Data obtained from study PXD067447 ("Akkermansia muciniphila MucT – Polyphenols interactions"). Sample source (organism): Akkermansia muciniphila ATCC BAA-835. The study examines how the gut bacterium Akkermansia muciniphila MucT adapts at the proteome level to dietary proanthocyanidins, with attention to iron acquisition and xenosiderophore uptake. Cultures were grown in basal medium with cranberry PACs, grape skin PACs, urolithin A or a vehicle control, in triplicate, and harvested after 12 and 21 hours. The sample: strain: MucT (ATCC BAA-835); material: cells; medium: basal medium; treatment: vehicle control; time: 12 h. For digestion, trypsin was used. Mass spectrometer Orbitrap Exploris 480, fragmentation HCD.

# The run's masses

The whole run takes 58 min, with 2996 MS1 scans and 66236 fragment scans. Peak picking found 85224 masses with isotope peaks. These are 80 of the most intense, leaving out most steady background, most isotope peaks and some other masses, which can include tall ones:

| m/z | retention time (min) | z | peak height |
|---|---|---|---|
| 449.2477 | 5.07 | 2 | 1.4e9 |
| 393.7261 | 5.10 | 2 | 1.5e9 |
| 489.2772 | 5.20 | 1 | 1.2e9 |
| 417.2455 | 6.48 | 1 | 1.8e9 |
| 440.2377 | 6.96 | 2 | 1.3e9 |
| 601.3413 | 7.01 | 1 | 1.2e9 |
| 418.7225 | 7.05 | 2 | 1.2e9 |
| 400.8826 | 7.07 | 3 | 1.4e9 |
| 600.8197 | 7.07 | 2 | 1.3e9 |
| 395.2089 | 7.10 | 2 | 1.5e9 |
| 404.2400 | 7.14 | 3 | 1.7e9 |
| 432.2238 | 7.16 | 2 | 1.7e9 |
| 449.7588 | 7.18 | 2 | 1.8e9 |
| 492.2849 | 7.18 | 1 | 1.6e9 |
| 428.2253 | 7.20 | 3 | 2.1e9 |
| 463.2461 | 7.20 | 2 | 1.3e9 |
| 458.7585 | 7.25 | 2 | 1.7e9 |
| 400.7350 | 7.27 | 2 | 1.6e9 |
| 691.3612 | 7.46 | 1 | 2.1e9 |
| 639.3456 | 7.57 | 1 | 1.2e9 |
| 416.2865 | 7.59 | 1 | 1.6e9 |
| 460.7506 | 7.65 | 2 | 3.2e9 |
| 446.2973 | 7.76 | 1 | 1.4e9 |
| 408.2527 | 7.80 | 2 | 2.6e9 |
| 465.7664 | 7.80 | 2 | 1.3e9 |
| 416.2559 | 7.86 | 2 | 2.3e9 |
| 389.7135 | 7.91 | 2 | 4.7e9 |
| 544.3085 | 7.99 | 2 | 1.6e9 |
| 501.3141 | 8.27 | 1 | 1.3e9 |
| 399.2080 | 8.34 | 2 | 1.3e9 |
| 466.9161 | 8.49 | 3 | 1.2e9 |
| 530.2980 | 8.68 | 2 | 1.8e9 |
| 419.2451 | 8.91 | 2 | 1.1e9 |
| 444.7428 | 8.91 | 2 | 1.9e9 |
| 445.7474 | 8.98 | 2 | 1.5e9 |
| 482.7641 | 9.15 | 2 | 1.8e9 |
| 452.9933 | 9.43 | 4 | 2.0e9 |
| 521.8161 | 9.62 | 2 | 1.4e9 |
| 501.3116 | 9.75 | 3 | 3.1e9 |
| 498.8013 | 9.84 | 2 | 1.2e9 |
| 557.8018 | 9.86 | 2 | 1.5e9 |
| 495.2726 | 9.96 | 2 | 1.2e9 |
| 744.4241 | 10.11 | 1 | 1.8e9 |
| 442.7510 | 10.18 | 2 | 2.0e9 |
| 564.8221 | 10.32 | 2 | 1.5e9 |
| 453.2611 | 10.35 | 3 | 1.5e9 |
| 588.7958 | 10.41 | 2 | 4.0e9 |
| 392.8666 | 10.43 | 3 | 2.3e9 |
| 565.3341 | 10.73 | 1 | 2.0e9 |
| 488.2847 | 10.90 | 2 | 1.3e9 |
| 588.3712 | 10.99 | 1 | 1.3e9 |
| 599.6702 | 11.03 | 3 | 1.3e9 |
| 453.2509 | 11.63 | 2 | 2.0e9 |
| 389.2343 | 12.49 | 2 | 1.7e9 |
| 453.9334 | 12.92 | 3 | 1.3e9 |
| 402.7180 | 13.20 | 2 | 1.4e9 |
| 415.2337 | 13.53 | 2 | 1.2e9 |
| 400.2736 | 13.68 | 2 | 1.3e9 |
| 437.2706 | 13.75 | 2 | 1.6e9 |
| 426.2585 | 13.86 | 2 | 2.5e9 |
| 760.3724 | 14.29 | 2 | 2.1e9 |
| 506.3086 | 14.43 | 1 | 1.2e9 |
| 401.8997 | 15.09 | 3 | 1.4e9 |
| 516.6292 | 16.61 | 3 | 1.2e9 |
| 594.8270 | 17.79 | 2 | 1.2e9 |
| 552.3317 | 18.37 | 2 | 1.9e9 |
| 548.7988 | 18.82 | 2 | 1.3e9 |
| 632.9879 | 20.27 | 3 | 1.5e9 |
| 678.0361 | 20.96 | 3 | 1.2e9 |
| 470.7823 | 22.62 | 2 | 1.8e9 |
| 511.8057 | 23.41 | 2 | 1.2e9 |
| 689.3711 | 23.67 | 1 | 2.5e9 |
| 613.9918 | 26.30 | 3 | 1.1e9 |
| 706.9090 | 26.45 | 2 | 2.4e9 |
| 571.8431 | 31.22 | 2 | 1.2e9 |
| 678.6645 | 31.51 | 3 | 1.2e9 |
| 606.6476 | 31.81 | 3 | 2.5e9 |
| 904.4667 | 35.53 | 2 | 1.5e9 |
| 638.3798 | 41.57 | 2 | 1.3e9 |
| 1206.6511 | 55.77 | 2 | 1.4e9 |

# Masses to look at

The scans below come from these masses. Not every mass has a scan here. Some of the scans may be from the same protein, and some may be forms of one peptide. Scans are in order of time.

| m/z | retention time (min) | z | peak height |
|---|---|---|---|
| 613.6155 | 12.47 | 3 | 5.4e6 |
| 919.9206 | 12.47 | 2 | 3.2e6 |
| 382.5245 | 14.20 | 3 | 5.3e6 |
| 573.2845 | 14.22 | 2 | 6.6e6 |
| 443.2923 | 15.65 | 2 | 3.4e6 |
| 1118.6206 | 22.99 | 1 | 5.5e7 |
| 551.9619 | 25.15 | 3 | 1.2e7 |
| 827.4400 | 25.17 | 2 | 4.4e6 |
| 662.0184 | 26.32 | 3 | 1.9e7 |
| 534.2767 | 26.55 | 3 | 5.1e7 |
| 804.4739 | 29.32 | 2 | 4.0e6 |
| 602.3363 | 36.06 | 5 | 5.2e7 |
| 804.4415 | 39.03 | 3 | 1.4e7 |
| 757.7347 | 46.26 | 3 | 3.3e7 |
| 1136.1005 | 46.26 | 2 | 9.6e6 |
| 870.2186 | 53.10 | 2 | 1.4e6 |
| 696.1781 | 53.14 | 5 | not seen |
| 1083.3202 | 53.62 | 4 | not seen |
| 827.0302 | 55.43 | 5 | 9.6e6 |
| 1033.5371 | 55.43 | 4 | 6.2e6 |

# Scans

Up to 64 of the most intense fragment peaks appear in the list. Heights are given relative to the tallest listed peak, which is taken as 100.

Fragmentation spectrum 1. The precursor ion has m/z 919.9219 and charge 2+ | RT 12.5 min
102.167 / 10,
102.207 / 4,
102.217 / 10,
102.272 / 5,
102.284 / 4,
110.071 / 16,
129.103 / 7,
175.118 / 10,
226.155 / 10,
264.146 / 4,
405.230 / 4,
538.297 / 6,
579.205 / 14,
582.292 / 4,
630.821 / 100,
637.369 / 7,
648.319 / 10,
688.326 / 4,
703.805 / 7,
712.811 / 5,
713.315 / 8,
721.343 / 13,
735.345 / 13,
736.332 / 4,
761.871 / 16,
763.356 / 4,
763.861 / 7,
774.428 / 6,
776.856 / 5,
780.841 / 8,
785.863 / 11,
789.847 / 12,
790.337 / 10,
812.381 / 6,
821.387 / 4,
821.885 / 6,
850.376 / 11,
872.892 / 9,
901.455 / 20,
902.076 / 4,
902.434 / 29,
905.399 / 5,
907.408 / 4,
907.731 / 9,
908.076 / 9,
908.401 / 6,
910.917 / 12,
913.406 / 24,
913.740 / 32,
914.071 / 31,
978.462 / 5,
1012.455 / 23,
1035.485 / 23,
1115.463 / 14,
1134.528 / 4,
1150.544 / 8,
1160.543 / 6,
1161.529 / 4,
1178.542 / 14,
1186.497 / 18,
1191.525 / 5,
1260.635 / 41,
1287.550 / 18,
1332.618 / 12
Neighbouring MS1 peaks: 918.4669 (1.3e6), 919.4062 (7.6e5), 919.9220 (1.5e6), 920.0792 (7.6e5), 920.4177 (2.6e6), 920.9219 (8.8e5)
Fragment annotation:
175.118 y1 +R
405.230 y3 +VM
648.319 y5 +NE
850.376 y7 +SD
978.462 y8 +K
1035.485 y9 +G
582.292 y10++ +K
1260.635 y11 +P
630.821 y11++
688.326 y12++ +D
761.871 y13++ +F
579.205 b6
1191.525 b12
1287.550 b13-H2O
910.917 precursor-H2O++
Top hit: GGSDFDPKGKSDNEVMR (prob. 0.99)
From: Glutamate dehydrogenase (Amuc_2051, B2UP90)
Probable co-eluting peptide: LRKCQNCGSSTPGHTACPNCGTYTTR (3+, m/z 919.41): y9 1012.455, y10 1115.463, b11 1178.542, y11 1186.497, b13 1332.618

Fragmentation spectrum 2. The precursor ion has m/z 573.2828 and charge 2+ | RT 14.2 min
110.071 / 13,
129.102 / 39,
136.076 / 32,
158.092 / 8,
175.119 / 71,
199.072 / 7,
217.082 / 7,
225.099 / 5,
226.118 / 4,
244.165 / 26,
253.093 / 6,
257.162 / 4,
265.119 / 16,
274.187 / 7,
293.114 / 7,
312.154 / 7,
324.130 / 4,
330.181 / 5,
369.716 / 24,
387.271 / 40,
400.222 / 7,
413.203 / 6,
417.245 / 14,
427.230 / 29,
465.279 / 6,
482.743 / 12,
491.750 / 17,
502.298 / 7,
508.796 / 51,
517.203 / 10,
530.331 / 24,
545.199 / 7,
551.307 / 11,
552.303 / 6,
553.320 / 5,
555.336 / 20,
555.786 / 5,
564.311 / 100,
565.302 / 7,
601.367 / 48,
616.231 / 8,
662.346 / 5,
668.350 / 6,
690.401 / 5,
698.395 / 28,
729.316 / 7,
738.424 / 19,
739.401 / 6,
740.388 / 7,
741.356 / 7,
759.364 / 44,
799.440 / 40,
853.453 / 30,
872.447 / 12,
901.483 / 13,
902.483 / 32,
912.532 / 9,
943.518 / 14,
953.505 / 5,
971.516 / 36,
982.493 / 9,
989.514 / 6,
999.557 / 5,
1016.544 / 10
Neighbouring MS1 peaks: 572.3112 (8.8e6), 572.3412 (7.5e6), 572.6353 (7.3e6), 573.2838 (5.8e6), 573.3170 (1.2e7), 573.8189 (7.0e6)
Fragment annotation:
175.119 y1 +R
417.245 y3 +LE
530.331 y4 +I
601.367 y5 +A
738.424 y6 +H
369.716 y6++
853.453 y7 +D
427.230 y7++
982.493 y8 +E
491.750 y8++
293.114 b2 +YE
545.199 b4 +DH
616.231 b5 +A
729.316 b6 +I
158.092 y1-NH3
400.222 y3-NH3
482.743 y8-H2O++
265.119 a2
517.203 a4
324.130 int(DHA)
110.071 H immonium
136.076 Y immonium
Top hit: YEDHAILER (prob. 0.99)
From: Glutamate dehydrogenase (Amuc_2051, B2UP90)
Probable co-eluting peptide: ESLTGRDIVR (2+, m/z 573.32): b2 217.082, y2 274.187, y3 387.271, y4 502.298, b7 759.364, b8 872.447, b9 971.516

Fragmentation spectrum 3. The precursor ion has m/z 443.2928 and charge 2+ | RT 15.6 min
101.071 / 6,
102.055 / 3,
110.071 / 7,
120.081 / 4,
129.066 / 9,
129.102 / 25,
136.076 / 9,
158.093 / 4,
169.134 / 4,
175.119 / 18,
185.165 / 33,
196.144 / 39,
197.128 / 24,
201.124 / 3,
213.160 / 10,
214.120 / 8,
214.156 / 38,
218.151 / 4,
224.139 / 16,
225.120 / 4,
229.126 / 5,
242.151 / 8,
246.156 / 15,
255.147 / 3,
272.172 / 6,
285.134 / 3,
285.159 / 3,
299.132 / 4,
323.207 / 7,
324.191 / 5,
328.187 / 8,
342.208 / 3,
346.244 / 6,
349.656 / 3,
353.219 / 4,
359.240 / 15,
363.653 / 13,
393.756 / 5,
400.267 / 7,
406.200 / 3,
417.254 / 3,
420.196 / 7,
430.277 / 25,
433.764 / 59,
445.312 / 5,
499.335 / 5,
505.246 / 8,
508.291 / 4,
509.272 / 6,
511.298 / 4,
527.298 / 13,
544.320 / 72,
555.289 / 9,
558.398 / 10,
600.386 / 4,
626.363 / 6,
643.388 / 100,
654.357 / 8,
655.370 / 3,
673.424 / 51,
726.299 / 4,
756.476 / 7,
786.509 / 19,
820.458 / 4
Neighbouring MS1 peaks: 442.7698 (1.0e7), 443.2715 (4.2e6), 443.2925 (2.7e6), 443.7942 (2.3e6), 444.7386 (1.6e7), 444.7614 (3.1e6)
Fragment annotation:
218.151 y2 +AK
346.244 y3 +K
445.312 y4 +V
558.398 y5 +L
673.424 y6 +D
786.509 y7 +L
393.756 y7++
213.160 b2 +VL
328.187 b3 +D
129.102 y1-H2O
201.124 y2-NH3
185.165 a2
Top hit: VLDLVKAK (prob. 0.99)
From: Glutamate dehydrogenase (Amuc_2051, B2UP90)
Probable co-eluting peptide: QIVNAIAR (2+, m/z 442.77): y1 175.119, b2 242.151, y2 246.156, y3 359.240, y4 430.277, y5 544.320, y6 643.388, y7 756.476

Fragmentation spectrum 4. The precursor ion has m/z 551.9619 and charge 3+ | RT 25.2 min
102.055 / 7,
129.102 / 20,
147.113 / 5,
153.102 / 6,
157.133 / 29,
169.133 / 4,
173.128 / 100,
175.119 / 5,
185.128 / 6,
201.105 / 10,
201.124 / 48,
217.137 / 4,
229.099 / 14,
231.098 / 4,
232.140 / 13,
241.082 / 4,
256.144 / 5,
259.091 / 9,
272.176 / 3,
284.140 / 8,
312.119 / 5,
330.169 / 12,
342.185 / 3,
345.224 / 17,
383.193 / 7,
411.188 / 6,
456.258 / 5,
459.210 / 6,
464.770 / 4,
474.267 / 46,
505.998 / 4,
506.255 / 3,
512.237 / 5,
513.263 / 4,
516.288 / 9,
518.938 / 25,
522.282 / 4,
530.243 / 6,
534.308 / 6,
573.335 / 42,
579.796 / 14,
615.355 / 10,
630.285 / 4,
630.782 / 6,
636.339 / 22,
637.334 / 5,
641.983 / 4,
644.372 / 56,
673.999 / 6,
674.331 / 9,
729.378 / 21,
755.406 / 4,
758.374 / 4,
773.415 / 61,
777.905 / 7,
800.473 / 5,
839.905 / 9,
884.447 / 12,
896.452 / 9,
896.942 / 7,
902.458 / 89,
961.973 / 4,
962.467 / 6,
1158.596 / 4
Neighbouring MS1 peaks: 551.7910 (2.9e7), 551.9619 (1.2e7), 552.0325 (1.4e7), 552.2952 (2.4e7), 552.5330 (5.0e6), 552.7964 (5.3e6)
Fragment annotation:
175.119 y1 +R
516.288 y4 +QVN
615.355 y5 +V
800.473 y7 +GK
464.770 y8++ +Q
522.282 y9++ +D
1158.596 y10 +D
579.796 y10++
636.339 y11++ +I
729.378 y12++ +W
777.905 y13++ +P
518.938 y13+++
456.258 y8-NH3++
169.133 a2
Top hit: VPWIDDQGKVQVNR (prob. 0.90)
From: Glutamate dehydrogenase (Amuc_2051, B2UP90)
Probable co-eluting peptide: SLEEAVELGR (2+, m/z 551.79): b2 201.124, y2 232.140, y3 345.224, b4 459.210, y4 474.267, b5 530.243, y5 573.335, y6 644.372, y7 773.415, y8 902.458

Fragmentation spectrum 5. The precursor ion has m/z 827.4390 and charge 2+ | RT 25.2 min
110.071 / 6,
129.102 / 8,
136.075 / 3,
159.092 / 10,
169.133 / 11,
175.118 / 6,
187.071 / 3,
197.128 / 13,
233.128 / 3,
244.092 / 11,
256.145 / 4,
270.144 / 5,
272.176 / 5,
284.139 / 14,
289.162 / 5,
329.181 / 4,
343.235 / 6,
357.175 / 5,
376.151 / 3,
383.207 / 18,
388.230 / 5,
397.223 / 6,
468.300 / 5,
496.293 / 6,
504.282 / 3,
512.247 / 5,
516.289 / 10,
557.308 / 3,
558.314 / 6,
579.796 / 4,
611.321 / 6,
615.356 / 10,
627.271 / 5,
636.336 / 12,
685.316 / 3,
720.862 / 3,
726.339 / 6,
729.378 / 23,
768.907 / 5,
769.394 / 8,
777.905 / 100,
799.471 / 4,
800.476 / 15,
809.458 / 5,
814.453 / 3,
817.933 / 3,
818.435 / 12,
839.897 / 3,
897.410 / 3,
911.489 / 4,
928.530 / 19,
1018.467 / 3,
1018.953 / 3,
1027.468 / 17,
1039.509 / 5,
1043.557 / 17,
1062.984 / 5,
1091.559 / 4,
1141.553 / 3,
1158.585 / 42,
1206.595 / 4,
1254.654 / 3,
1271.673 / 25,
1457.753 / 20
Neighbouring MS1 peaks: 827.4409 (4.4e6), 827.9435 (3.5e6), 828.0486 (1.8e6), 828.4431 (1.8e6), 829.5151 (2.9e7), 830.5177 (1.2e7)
The same neutral mass as scan 4, at another charge and at about the same time. Recurring here: scan 4's y4, y5, y7, y10, y10++, y11++, y12++ and y13++.
Fragment annotation:
175.118 y1 +R
289.162 y2 +N
388.230 y3 +V
516.289 y4 +Q
615.356 y5 +V
800.476 y7 +GK
928.530 y8 +Q
1043.557 y9 +D
1158.585 y10 +D
579.796 y10++
1271.673 y11 +I
636.336 y11++
1457.753 y12 +W
729.378 y12++
777.905 y13++ +P
197.128 b2 +VP
383.207 b3 +W
496.293 b4 +I
611.321 b5 +D
726.339 b6 +D
1039.509 b9 +QGK
1141.553 y10-NH3
1254.654 y11-NH3
720.862 y12-NH3++
768.907 y13-H2O++
769.394 y13-NH3++
169.133 a2
468.300 a4
818.435 precursor-H2O++
244.092 int(DQ)
256.145 int(PW-CO)
284.139 int(PW)
397.223 int(PWI)
512.247 int(PWID)
159.092 W immonium
Top hit: VPWIDDQGKVQVNR (prob. 0.99)
From: Glutamate dehydrogenase (Amuc_2051, B2UP90)

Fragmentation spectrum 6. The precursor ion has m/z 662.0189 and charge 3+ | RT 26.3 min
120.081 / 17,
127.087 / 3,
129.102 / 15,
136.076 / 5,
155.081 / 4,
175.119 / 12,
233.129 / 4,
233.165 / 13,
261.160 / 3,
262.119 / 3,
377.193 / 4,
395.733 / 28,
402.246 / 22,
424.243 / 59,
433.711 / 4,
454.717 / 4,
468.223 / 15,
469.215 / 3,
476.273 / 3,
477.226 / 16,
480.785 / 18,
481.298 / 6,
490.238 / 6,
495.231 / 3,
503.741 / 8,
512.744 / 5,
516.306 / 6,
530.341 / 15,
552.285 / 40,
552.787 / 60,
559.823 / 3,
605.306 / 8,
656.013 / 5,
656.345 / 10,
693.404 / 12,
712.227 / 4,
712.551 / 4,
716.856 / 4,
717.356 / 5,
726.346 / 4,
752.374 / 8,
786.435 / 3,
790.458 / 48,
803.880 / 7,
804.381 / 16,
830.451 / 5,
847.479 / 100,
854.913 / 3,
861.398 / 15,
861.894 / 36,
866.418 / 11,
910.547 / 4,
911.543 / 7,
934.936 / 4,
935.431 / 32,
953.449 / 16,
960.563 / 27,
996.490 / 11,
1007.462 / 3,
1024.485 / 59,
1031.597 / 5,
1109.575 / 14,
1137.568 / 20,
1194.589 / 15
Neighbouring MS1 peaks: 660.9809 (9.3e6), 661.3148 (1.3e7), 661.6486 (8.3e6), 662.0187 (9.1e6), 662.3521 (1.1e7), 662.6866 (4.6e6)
Fragment annotation:
175.119 y1 +R
402.246 y4 +GGL
530.341 y5 +K
693.404 y6 +Y
790.458 y7 +P
395.733 y7++
847.479 y8 +G
424.243 y8++
960.563 y9 +I
480.785 y9++
1031.597 y10 +A
516.306 y10++
559.823 y11++ +S
377.193 b3 +GYR
605.306 b5 +VE
752.374 b6 +F
866.418 b7 +N
433.711 b7++
953.449 b8 +S
477.226 b8++
1024.485 b9 +A
512.744 b9++
1137.568 b10 +I
1194.589 b11 +G
830.451 y8-NH3
935.431 b8-H2O
468.223 b8-H2O++
1007.462 b9-NH3
503.741 b9-H2O++
996.490 a9
1109.575 a10
656.013 precursor-H2O+++
656.345 precursor-NH3+++
127.087 int(GP-CO)
155.081 int(GP)
262.119 int(FN)
120.081 F immonium
136.076 Y immonium
Top hit: GYRVEFNSAIGPYKGGLR (prob. 0.99)
From: Glutamate dehydrogenase (Amuc_2051, B2UP90)

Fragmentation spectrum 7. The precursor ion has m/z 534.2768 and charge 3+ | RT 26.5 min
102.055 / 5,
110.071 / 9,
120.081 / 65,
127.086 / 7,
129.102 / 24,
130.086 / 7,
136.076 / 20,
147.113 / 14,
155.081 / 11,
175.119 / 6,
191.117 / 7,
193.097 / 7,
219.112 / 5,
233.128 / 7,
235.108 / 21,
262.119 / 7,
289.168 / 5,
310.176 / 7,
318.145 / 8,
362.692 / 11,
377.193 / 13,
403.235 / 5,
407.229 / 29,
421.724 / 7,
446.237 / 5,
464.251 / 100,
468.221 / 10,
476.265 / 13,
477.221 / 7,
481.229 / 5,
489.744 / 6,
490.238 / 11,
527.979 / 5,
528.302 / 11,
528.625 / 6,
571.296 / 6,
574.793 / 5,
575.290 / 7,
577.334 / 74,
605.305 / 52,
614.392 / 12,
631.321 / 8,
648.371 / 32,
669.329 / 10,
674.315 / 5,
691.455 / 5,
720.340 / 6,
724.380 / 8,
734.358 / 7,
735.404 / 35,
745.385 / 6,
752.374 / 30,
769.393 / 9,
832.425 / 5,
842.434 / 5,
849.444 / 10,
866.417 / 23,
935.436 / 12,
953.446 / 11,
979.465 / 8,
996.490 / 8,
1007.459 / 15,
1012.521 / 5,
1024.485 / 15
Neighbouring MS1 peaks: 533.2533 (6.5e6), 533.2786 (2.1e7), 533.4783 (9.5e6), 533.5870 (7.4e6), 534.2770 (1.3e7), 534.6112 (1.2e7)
Against scan 6, the neutral mass is about 383.23 Da lighter. Recurring here: that scan's b3, b5, b6, b7, b8 and b9. Shifted by that mass: scan 6's y5 to 147.113 (y1 here), y6 to 310.176 (y2 here), y7 to 407.229 (y3 here), y8 to 464.251 (y4 here), y9 to 577.334 (y5 here).
Fragment annotation:
147.113 y1 +K
310.176 y2 +Y
407.229 y3 +P
464.251 y4 +G
577.334 y5 +I
289.168 y5++
648.371 y6 +A
735.404 y7 +S
849.444 y8 +N
377.193 b3 +GYR
476.265 b4 +V
605.305 b5 +E
752.374 b6 +F
866.417 b7 +N
953.446 b8 +S
1024.485 b9 +A
129.102 y1-H2O
130.086 y1-NH3
446.237 y4-H2O
832.425 y8-NH3
734.358 b6-H2O
935.436 b8-H2O
468.221 b8-H2O++
1007.459 b9-NH3
193.097 a2
724.380 a6
996.490 a9
127.086 int(GP-CO)
155.081 int(GP)
262.119 int(FN)
318.145 int(GPY)
102.055 E immonium
120.081 F immonium
136.076 Y immonium
Top hit: GYRVEFNSAIGPYK (prob. 0.99)
From: Glutamate dehydrogenase (Amuc_2051, B2UP90)

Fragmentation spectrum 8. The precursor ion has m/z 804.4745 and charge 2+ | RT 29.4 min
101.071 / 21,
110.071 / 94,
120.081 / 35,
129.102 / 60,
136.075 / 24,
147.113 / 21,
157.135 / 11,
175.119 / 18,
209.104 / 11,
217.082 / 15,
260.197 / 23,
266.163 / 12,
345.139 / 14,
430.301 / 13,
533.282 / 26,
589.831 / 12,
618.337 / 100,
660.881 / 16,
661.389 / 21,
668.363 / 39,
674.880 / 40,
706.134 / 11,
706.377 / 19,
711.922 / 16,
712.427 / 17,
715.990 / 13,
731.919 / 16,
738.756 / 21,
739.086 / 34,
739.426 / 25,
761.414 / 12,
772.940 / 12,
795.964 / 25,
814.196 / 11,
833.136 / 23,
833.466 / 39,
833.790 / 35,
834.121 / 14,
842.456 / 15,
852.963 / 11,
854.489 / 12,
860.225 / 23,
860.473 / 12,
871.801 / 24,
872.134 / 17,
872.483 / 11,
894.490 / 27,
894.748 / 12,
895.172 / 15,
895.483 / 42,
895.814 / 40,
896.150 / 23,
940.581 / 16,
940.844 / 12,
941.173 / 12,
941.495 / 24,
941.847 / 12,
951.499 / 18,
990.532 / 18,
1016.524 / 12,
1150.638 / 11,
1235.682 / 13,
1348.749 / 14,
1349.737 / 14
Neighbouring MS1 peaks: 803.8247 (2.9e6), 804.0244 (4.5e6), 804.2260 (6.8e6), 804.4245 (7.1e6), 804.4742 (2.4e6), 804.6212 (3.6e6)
Fragment annotation:
147.113 y1 +K
260.197 y2 +L
430.301 y4 +GI
940.581 y9
668.363 b6
533.282 b10++
589.831 b11++ +L
618.337 b12++ +G
1348.749 b13 +I
674.880 b13++
129.102 y1-H2O
795.964 precursor-NH3++
110.071 H immonium
120.081 F immonium
Top hit: GGLRFHPSVNLGILK (prob. 0.99)
From: Glutamate dehydrogenase (Amuc_2051, B2UP90)

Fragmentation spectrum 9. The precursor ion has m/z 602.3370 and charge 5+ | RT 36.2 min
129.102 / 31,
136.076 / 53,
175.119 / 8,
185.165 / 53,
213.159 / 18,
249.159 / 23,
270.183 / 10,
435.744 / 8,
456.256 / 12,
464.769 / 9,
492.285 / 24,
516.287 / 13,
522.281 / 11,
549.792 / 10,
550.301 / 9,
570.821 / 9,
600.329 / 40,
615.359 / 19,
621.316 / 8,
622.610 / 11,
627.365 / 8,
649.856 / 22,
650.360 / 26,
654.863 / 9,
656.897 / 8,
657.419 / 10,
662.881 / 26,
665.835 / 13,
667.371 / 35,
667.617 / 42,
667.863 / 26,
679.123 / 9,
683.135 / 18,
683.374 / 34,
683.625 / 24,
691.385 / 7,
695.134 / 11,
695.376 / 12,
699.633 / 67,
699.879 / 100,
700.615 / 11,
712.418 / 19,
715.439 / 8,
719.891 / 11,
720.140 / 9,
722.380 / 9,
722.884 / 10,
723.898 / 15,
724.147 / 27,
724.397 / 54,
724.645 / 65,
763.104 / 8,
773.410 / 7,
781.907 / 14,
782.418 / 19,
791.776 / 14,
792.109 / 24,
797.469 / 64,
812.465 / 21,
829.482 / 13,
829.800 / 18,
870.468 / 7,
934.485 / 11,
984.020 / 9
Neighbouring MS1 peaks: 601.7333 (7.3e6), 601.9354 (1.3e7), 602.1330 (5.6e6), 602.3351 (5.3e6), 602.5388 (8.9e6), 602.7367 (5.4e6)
Against scan 4, this peptide measures about 1353.78 Da heavier. Shared peaks include scan 4's y1, y4, y5, y8++ and y9++.
Fragment annotation:
175.119 y1 +R
516.287 y4 +QVN
615.359 y5 +V
464.769 y8++ +QGK
522.281 y9++ +D
213.159 b2 +IV
724.397 b6
456.256 y8-NH3++
185.165 a2
Top hit: IVEPERTILFRVPWIDDQGKVQVNR (prob. 0.90)
From: Glutamate dehydrogenase (Amuc_2051, B2UP90)

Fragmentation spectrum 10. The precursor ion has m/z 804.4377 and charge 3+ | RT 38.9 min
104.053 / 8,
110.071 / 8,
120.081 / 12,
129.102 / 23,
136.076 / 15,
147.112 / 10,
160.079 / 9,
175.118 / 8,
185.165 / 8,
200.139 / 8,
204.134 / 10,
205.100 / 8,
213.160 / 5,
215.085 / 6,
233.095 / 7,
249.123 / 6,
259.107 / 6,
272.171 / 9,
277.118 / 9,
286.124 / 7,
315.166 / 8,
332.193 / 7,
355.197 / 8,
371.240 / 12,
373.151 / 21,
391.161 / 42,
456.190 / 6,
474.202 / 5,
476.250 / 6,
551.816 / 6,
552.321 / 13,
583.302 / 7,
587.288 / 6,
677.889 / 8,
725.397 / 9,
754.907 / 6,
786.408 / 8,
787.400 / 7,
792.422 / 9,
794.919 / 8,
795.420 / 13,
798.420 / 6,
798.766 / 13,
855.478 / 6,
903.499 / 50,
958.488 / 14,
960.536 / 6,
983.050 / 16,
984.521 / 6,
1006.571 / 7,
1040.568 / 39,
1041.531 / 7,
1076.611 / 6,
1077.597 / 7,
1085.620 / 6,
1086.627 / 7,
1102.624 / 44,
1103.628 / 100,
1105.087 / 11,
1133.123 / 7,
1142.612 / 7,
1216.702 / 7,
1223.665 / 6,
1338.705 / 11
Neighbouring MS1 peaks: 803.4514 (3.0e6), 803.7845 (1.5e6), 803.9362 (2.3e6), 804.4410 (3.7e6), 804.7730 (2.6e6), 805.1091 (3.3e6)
Fragment annotation:
147.112 y1 +K
204.134 y2 +G
332.193 y3 +Q
213.160 b2 +IV
677.889 b11++
983.050 b16++
1040.568 b17++ +D
129.102 y1-H2O
315.166 y3-NH3
185.165 a2
798.766 precursor-NH3+++
120.081 F immonium
Top hit: IVEPERTILFRVPWIDDQGK (prob. 0.90)
From: Glutamate dehydrogenase (Amuc_2051, B2UP90)

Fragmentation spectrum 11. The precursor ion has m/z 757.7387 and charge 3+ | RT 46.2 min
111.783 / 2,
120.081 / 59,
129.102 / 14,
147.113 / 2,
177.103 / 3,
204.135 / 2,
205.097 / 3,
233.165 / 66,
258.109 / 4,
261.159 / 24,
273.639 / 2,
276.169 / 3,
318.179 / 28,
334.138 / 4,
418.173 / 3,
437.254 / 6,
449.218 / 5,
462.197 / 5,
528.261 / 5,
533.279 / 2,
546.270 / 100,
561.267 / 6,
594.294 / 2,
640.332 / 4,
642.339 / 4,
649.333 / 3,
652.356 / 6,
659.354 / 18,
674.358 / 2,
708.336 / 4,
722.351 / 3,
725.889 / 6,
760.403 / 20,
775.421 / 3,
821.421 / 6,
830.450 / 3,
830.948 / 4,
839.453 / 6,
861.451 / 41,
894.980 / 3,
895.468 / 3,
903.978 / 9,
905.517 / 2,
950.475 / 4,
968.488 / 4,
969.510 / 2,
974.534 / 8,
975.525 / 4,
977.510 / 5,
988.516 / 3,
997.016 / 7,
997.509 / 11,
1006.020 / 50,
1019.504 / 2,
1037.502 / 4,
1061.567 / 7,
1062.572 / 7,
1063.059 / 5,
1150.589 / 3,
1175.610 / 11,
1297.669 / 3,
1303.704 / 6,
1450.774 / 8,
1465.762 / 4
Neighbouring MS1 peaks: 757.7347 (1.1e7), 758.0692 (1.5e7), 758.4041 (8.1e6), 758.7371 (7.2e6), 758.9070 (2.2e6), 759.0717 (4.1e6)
Fragment annotation:
147.113 y1 +K
204.135 y2 +G
449.218 y5 +MGG
546.270 y6 +P
273.639 y6++
659.354 y7 +L
760.403 y8 +T
861.451 y9 +T
974.534 y10 +L
1061.567 y11 +S
1175.610 y12 +N
1303.704 y13 +K
652.356 y13++
1450.774 y14 +F
725.889 y14++
775.421 y15++ +V
839.453 y16++ +Q
903.978 y17++ +E
1062.572 y20++ +LGF
261.159 b2 +FL
318.179 b3 +G
594.294 b5 +FE
722.351 b6 +Q
821.421 b7 +V
968.488 b8 +F
1297.669 b11 +KNS
649.333 b11++
977.510 b17++
1006.020 b18++ +G
129.102 y1-H2O
830.450 y16-H2O++
830.948 y16-NH3++
895.468 y17-NH3++
950.475 b8-H2O
640.332 b11-H2O++
997.016 b18-H2O++
997.509 b18-NH3++
233.165 a2
177.103 int(GF-CO)
205.097 int(GF)
258.109 int(EQ)
276.169 int(FK)
334.138 int(GFE)
462.197 int(GFEQ)
120.081 F immonium
Top hit: FLGFEQVFKNSLTTLPMGGGK (prob. 0.90)
From: Glutamate dehydrogenase (Amuc_2051, B2UP90)

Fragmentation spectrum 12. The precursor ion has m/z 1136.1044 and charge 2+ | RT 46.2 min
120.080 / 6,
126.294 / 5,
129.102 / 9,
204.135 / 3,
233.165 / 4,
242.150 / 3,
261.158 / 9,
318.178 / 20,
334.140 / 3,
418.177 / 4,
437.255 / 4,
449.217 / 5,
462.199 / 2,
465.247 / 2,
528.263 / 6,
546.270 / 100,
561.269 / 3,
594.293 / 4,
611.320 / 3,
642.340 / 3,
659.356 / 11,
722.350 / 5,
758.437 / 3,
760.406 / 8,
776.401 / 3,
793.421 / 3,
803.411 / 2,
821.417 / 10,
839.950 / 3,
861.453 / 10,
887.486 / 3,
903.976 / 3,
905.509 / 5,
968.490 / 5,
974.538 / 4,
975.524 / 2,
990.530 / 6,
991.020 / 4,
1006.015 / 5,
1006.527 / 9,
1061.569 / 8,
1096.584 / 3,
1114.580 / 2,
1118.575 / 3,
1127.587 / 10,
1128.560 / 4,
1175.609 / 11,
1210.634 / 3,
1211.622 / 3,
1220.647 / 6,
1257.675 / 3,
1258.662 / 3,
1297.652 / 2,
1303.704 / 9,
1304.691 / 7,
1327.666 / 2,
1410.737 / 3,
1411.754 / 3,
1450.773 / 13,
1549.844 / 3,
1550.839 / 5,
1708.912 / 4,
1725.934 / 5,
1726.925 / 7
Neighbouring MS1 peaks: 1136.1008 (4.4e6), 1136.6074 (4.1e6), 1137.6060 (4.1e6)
Same neutral mass as scan 11, at another charge and at about the same time. Shared peaks include that scan's y8, y9, y10, y11, y12, y13, y14 and y17++.
Fragment annotation:
204.135 y2 +GK
449.217 y5 +MGG
546.270 y6 +P
659.356 y7 +L
760.406 y8 +T
861.453 y9 +T
974.538 y10 +L
1061.569 y11 +S
1175.609 y12 +N
1303.704 y13 +K
1450.773 y14 +F
1549.844 y15 +V
903.976 y17++ +EQ
261.158 b2 +FL
318.178 b3 +G
465.247 b4 +F
594.293 b5 +E
722.350 b6 +Q
821.417 b7 +V
968.490 b8 +F
1096.584 b9 +K
1210.634 b10 +N
1297.652 b11 +S
1410.737 b12 +L
1725.934 b15 +TTL
1006.015 b18++ +PMG
129.102 y1-H2O
803.411 b7-H2O
1708.912 b15-NH3
233.165 a2
437.255 a4
793.421 a7
1127.587 precursor-NH3++
334.140 int(GFE)
462.199 int(GFEQ)
120.080 F immonium
1550.839 y15 isotope
1726.925 b15 isotope
Top hit: FLGFEQVFKNSLTTLPMGGGK (prob. 0.90)
From: Glutamate dehydrogenase (Amuc_2051, B2UP90)

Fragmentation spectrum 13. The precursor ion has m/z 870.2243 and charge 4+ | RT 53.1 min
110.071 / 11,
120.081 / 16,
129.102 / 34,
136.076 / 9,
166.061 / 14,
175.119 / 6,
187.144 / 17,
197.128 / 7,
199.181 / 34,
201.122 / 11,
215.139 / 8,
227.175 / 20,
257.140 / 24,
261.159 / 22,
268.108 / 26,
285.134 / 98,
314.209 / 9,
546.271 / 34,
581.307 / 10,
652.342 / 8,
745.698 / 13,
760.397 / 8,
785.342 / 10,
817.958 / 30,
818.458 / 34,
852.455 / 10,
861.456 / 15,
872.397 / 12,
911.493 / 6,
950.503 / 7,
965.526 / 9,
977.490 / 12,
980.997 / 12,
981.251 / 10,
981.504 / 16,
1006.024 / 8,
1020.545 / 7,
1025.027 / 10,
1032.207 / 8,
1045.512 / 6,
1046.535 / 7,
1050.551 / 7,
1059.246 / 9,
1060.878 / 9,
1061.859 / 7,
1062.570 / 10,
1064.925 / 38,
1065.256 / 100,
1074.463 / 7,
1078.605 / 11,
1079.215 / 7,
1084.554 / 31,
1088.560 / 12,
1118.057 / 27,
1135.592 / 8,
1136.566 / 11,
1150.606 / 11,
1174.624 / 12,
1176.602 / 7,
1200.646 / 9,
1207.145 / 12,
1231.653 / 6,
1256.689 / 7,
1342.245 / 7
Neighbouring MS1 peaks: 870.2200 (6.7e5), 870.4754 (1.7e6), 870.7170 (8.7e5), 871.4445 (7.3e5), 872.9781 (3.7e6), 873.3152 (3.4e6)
Fragment annotation:
261.159 y3 +GGK
546.271 y6 +PMG
760.397 y8 +TL
861.456 y9 +T
1006.024 y19++
1062.570 y20++ +L
1256.689 y23++ +LKF
1064.925 y30+++
285.134 b2 +FH
965.526 b9
1078.605 b10 +L
129.102 y1-H2O
257.140 a2
110.071 H immonium
120.081 F immonium
1065.256 y30+++ isotope
Top hit: FHPSVNLGILKFLGFEQVFKNSLTTLPMGGGK at M+1 (prob. 0.80); alternatively FHPSVNLGILKFLGFEQVFKN[+0.9840]SLTTLPMGGGK (prob. 0.10)
The extra dalton could be deamidation or an isotope peak.
From: Glutamate dehydrogenase (Amuc_2051, B2UP90)

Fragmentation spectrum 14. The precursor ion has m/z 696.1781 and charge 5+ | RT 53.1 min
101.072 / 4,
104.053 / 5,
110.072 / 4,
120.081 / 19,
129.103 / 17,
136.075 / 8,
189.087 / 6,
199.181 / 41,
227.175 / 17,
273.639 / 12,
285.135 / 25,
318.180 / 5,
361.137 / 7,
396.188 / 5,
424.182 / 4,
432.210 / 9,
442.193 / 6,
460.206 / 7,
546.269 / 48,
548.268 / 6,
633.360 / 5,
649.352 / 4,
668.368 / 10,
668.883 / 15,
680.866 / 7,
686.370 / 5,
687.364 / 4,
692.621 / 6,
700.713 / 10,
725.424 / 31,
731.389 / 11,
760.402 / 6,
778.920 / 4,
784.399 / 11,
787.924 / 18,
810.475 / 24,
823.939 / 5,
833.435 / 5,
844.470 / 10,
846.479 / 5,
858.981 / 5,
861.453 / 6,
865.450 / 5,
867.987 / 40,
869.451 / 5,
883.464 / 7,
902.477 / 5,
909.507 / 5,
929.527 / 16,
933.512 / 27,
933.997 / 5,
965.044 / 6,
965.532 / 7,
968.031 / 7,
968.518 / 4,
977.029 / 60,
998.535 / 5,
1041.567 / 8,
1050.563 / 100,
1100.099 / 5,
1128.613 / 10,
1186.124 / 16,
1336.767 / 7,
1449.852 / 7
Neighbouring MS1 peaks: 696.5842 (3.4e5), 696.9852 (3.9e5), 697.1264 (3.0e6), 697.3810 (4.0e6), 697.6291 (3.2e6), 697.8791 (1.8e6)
Relative to scan 11, this peptide measures about 1205.66 Da heavier. Recurring here: that scan's y6, y6++, y8 and y9.
Fragment annotation:
318.180 y4
546.269 y6 +PM
273.639 y6++
760.402 y8 +TL
861.453 y9 +T
285.135 b2 +FH
965.532 b9
129.103 y1-H2O
968.518 y18-H2O++
668.883 b12-NH3++
1449.852 b13-NH3
725.424 b13-NH3++
101.072 Q immonium
104.053 M immonium
110.072 H immonium
120.081 F immonium
Top hit: FHPSVNLGILKFLGFEQVFKNSLTTLPMGGGK (prob. 0.60)
From: Glutamate dehydrogenase (Amuc_2051, B2UP90), if the peptide is right

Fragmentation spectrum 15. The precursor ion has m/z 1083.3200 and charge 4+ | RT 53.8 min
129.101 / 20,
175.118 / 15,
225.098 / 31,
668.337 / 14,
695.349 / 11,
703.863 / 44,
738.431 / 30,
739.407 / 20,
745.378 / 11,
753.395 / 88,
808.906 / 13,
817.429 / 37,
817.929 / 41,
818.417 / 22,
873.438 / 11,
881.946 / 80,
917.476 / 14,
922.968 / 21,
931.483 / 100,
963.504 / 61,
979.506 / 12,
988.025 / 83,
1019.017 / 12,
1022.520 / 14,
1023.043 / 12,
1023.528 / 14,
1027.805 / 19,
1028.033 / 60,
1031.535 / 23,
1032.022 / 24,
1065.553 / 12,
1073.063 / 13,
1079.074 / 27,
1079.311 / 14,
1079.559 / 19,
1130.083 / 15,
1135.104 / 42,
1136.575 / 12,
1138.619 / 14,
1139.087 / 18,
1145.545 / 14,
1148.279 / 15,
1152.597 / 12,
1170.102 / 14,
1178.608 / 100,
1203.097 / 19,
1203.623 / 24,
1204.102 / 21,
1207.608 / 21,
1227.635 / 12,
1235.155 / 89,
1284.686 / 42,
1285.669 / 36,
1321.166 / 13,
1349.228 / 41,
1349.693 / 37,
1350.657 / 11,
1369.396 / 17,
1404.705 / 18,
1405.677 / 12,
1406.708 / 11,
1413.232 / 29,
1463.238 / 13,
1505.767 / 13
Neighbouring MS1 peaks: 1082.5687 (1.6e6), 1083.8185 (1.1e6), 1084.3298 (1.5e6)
Fragment annotation:
175.118 y1 +R
738.431 y6
1145.545 y9 +YED
808.906 y14++
963.504 y17++ +PVL
1028.033 y18++ +E
1135.104 y20++ +TI
1178.608 y21++ +S
1235.155 y22++ +L
1284.686 y23++ +V
1349.228 y24++ +E
1413.232 y25++ +Q
1079.559 y29+++
1065.553 y37++++
818.417 b7
1207.608 b10 +EFI
668.337 b11++ +Q
1406.708 b12 +A
703.863 b12++
1505.767 b13 +V
753.395 b13++
817.429 b14++ +Q
881.946 b15++ +E
931.483 b16++ +V
988.025 b17++ +L
1031.535 b18++ +S
1138.619 b20++ +TI
1019.017 y18-H2O++
1170.102 y21-NH3++
1404.705 y25-NH3++
695.349 b12-NH3++
873.438 b15-NH3++
922.968 b16-NH3++
979.506 b17-NH3++
1022.520 b18-H2O++
1023.043 b18-NH3++
1073.063 b19-H2O++
1130.083 b20-NH3++
1079.074 precursor-NH3++++
225.098 int(HS)
817.929 b14++ isotope
Top hit: AKHSHEKEFIQAVQEVLSTIEPVLAANSKYEDHAILER (prob. 0.90)
From: Glutamate dehydrogenase (Amuc_2051, B2UP90)

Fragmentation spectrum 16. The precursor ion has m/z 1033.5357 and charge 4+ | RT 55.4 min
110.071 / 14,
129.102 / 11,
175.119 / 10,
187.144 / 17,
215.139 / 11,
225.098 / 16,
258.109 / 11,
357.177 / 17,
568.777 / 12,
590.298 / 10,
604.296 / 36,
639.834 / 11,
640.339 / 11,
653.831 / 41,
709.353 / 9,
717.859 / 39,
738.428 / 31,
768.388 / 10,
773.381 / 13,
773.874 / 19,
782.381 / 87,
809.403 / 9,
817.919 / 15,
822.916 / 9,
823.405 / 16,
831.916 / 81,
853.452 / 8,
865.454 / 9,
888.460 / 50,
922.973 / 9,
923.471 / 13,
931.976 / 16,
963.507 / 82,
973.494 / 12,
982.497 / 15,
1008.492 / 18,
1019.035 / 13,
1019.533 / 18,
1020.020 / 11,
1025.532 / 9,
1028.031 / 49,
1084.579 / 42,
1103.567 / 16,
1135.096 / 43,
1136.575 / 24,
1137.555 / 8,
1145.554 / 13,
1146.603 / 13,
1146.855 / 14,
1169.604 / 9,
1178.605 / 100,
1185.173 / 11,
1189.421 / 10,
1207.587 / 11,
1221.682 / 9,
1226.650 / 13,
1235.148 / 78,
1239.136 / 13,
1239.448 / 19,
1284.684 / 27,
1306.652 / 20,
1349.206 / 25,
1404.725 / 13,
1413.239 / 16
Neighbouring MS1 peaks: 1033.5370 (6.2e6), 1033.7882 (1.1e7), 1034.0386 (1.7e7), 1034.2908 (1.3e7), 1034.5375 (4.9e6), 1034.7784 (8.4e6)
Relative to scan 15, this peptide measures about 199.14 Da lighter. The peaks in common include scan 15's y17++, y18++, y20++, y21++, y22++, y23++, y24++ and y25++. Shifted by that mass, divided by the ion's charge: that scan's b10 to 1008.492 (b8 here), b11++ to 568.777 (b9++ here), b12 to 1207.587 (b10 here), b12++ to 604.296 (b10++ here), b13 to 1306.652 (b11 here).
Fragment annotation:
175.119 y1 +R
738.428 y6
853.452 y7 +D
982.497 y8 +E
1145.554 y9 +Y
773.381 y13++
865.454 y15++ +LA
963.507 y17++ +PV
1028.031 y18++ +E
1084.579 y19++ +I
1135.096 y20++ +T
1178.605 y21++ +S
1235.148 y22++ +L
1284.684 y23++ +V
1349.206 y24++ +E
1413.239 y25++ +Q
225.098 b2 +HS
1008.492 b8
568.777 b9++ +Q
1207.587 b10 +A
604.296 b10++
1306.652 b11 +V
653.831 b11++
717.859 b12++ +Q
782.381 b13++ +E
831.916 b14++ +V
888.460 b15++ +L
931.976 b16++ +S
1103.567 b19++ +TIE
768.388 b20+++ +P
1019.035 y18-H2O++
1169.604 y21-H2O++
1226.650 y22-NH3++
1404.725 y25-NH3++
709.353 b12-NH3++
773.874 b13-NH3++
822.916 b14-H2O++
823.405 b14-NH3++
922.973 b16-H2O++
923.471 b16-NH3++
973.494 b17-H2O++
187.144 int(TI-CO)
215.139 int(TI)
258.109 int(QE)
357.177 int(VQE)
110.071 H immonium
1019.533 y18-H2O++ isotope
Top hit: HSHEKEFIQAVQEVLSTIEPVLAANSKYEDHAILER (prob. 0.99)
From: Glutamate dehydrogenase (Amuc_2051, B2UP90)

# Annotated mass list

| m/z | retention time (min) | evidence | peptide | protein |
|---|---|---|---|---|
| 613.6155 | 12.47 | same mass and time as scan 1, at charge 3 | GGSDFDPKGKSDNEVMR | Glutamate dehydrogenase (B2UP90) |
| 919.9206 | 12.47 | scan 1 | GGSDFDPKGKSDNEVMR | Glutamate dehydrogenase (B2UP90) |
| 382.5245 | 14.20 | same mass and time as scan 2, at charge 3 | YEDHAILER | Glutamate dehydrogenase (B2UP90) |
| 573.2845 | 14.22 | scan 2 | YEDHAILER | Glutamate dehydrogenase (B2UP90) |
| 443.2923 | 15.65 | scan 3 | VLDLVKAK | Glutamate dehydrogenase (B2UP90) |
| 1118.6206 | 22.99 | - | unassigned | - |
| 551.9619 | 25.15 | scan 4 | VPWIDDQGKVQVNR | Glutamate dehydrogenase (B2UP90) |
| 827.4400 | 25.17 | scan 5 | VPWIDDQGKVQVNR | Glutamate dehydrogenase (B2UP90) |
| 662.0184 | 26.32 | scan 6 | GYRVEFNSAIGPYKGGLR | Glutamate dehydrogenase (B2UP90) |
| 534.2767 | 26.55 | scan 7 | GYRVEFNSAIGPYK | Glutamate dehydrogenase (B2UP90) |
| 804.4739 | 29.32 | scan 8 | GGLRFHPSVNLGILK | Glutamate dehydrogenase (B2UP90) |
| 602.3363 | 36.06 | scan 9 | IVEPERTILFRVPWIDDQGKVQVNR | Glutamate dehydrogenase (B2UP90) |
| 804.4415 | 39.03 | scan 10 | IVEPERTILFRVPWIDDQGK | Glutamate dehydrogenase (B2UP90) |
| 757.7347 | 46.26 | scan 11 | FLGFEQVFKNSLTTLPMGGGK | Glutamate dehydrogenase (B2UP90) |
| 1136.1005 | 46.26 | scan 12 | FLGFEQVFKNSLTTLPMGGGK | Glutamate dehydrogenase (B2UP90) |
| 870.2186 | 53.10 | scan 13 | FHPSVNLGILKFLGFEQVFKNSLTTLPMGGGK at M+1 (uncertain) | Glutamate dehydrogenase (B2UP90) |
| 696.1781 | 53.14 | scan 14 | FHPSVNLGILKFLGFEQVFKNSLTTLPMGGGK (uncertain) | Glutamate dehydrogenase (B2UP90), if the peptide is right |
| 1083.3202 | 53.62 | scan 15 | AKHSHEKEFIQAVQEVLSTIEPVLAANSKYEDHAILER | Glutamate dehydrogenase (B2UP90) |
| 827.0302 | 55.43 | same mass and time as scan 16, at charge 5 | HSHEKEFIQAVQEVLSTIEPVLAANSKYEDHAILER | Glutamate dehydrogenase (B2UP90) |
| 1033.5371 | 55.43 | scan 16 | HSHEKEFIQAVQEVLSTIEPVLAANSKYEDHAILER | Glutamate dehydrogenase (B2UP90) |

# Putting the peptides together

- Scans 1, 2, 3, 4, 5, 6, 7, 8, 9, 10, 11, 12, 13, 15 and 16: 13 peptides of Glutamate dehydrogenase (Amuc_2051, B2UP90). These scans cover residues 9-144 of its 451 residues. Scan 14 may belong here too.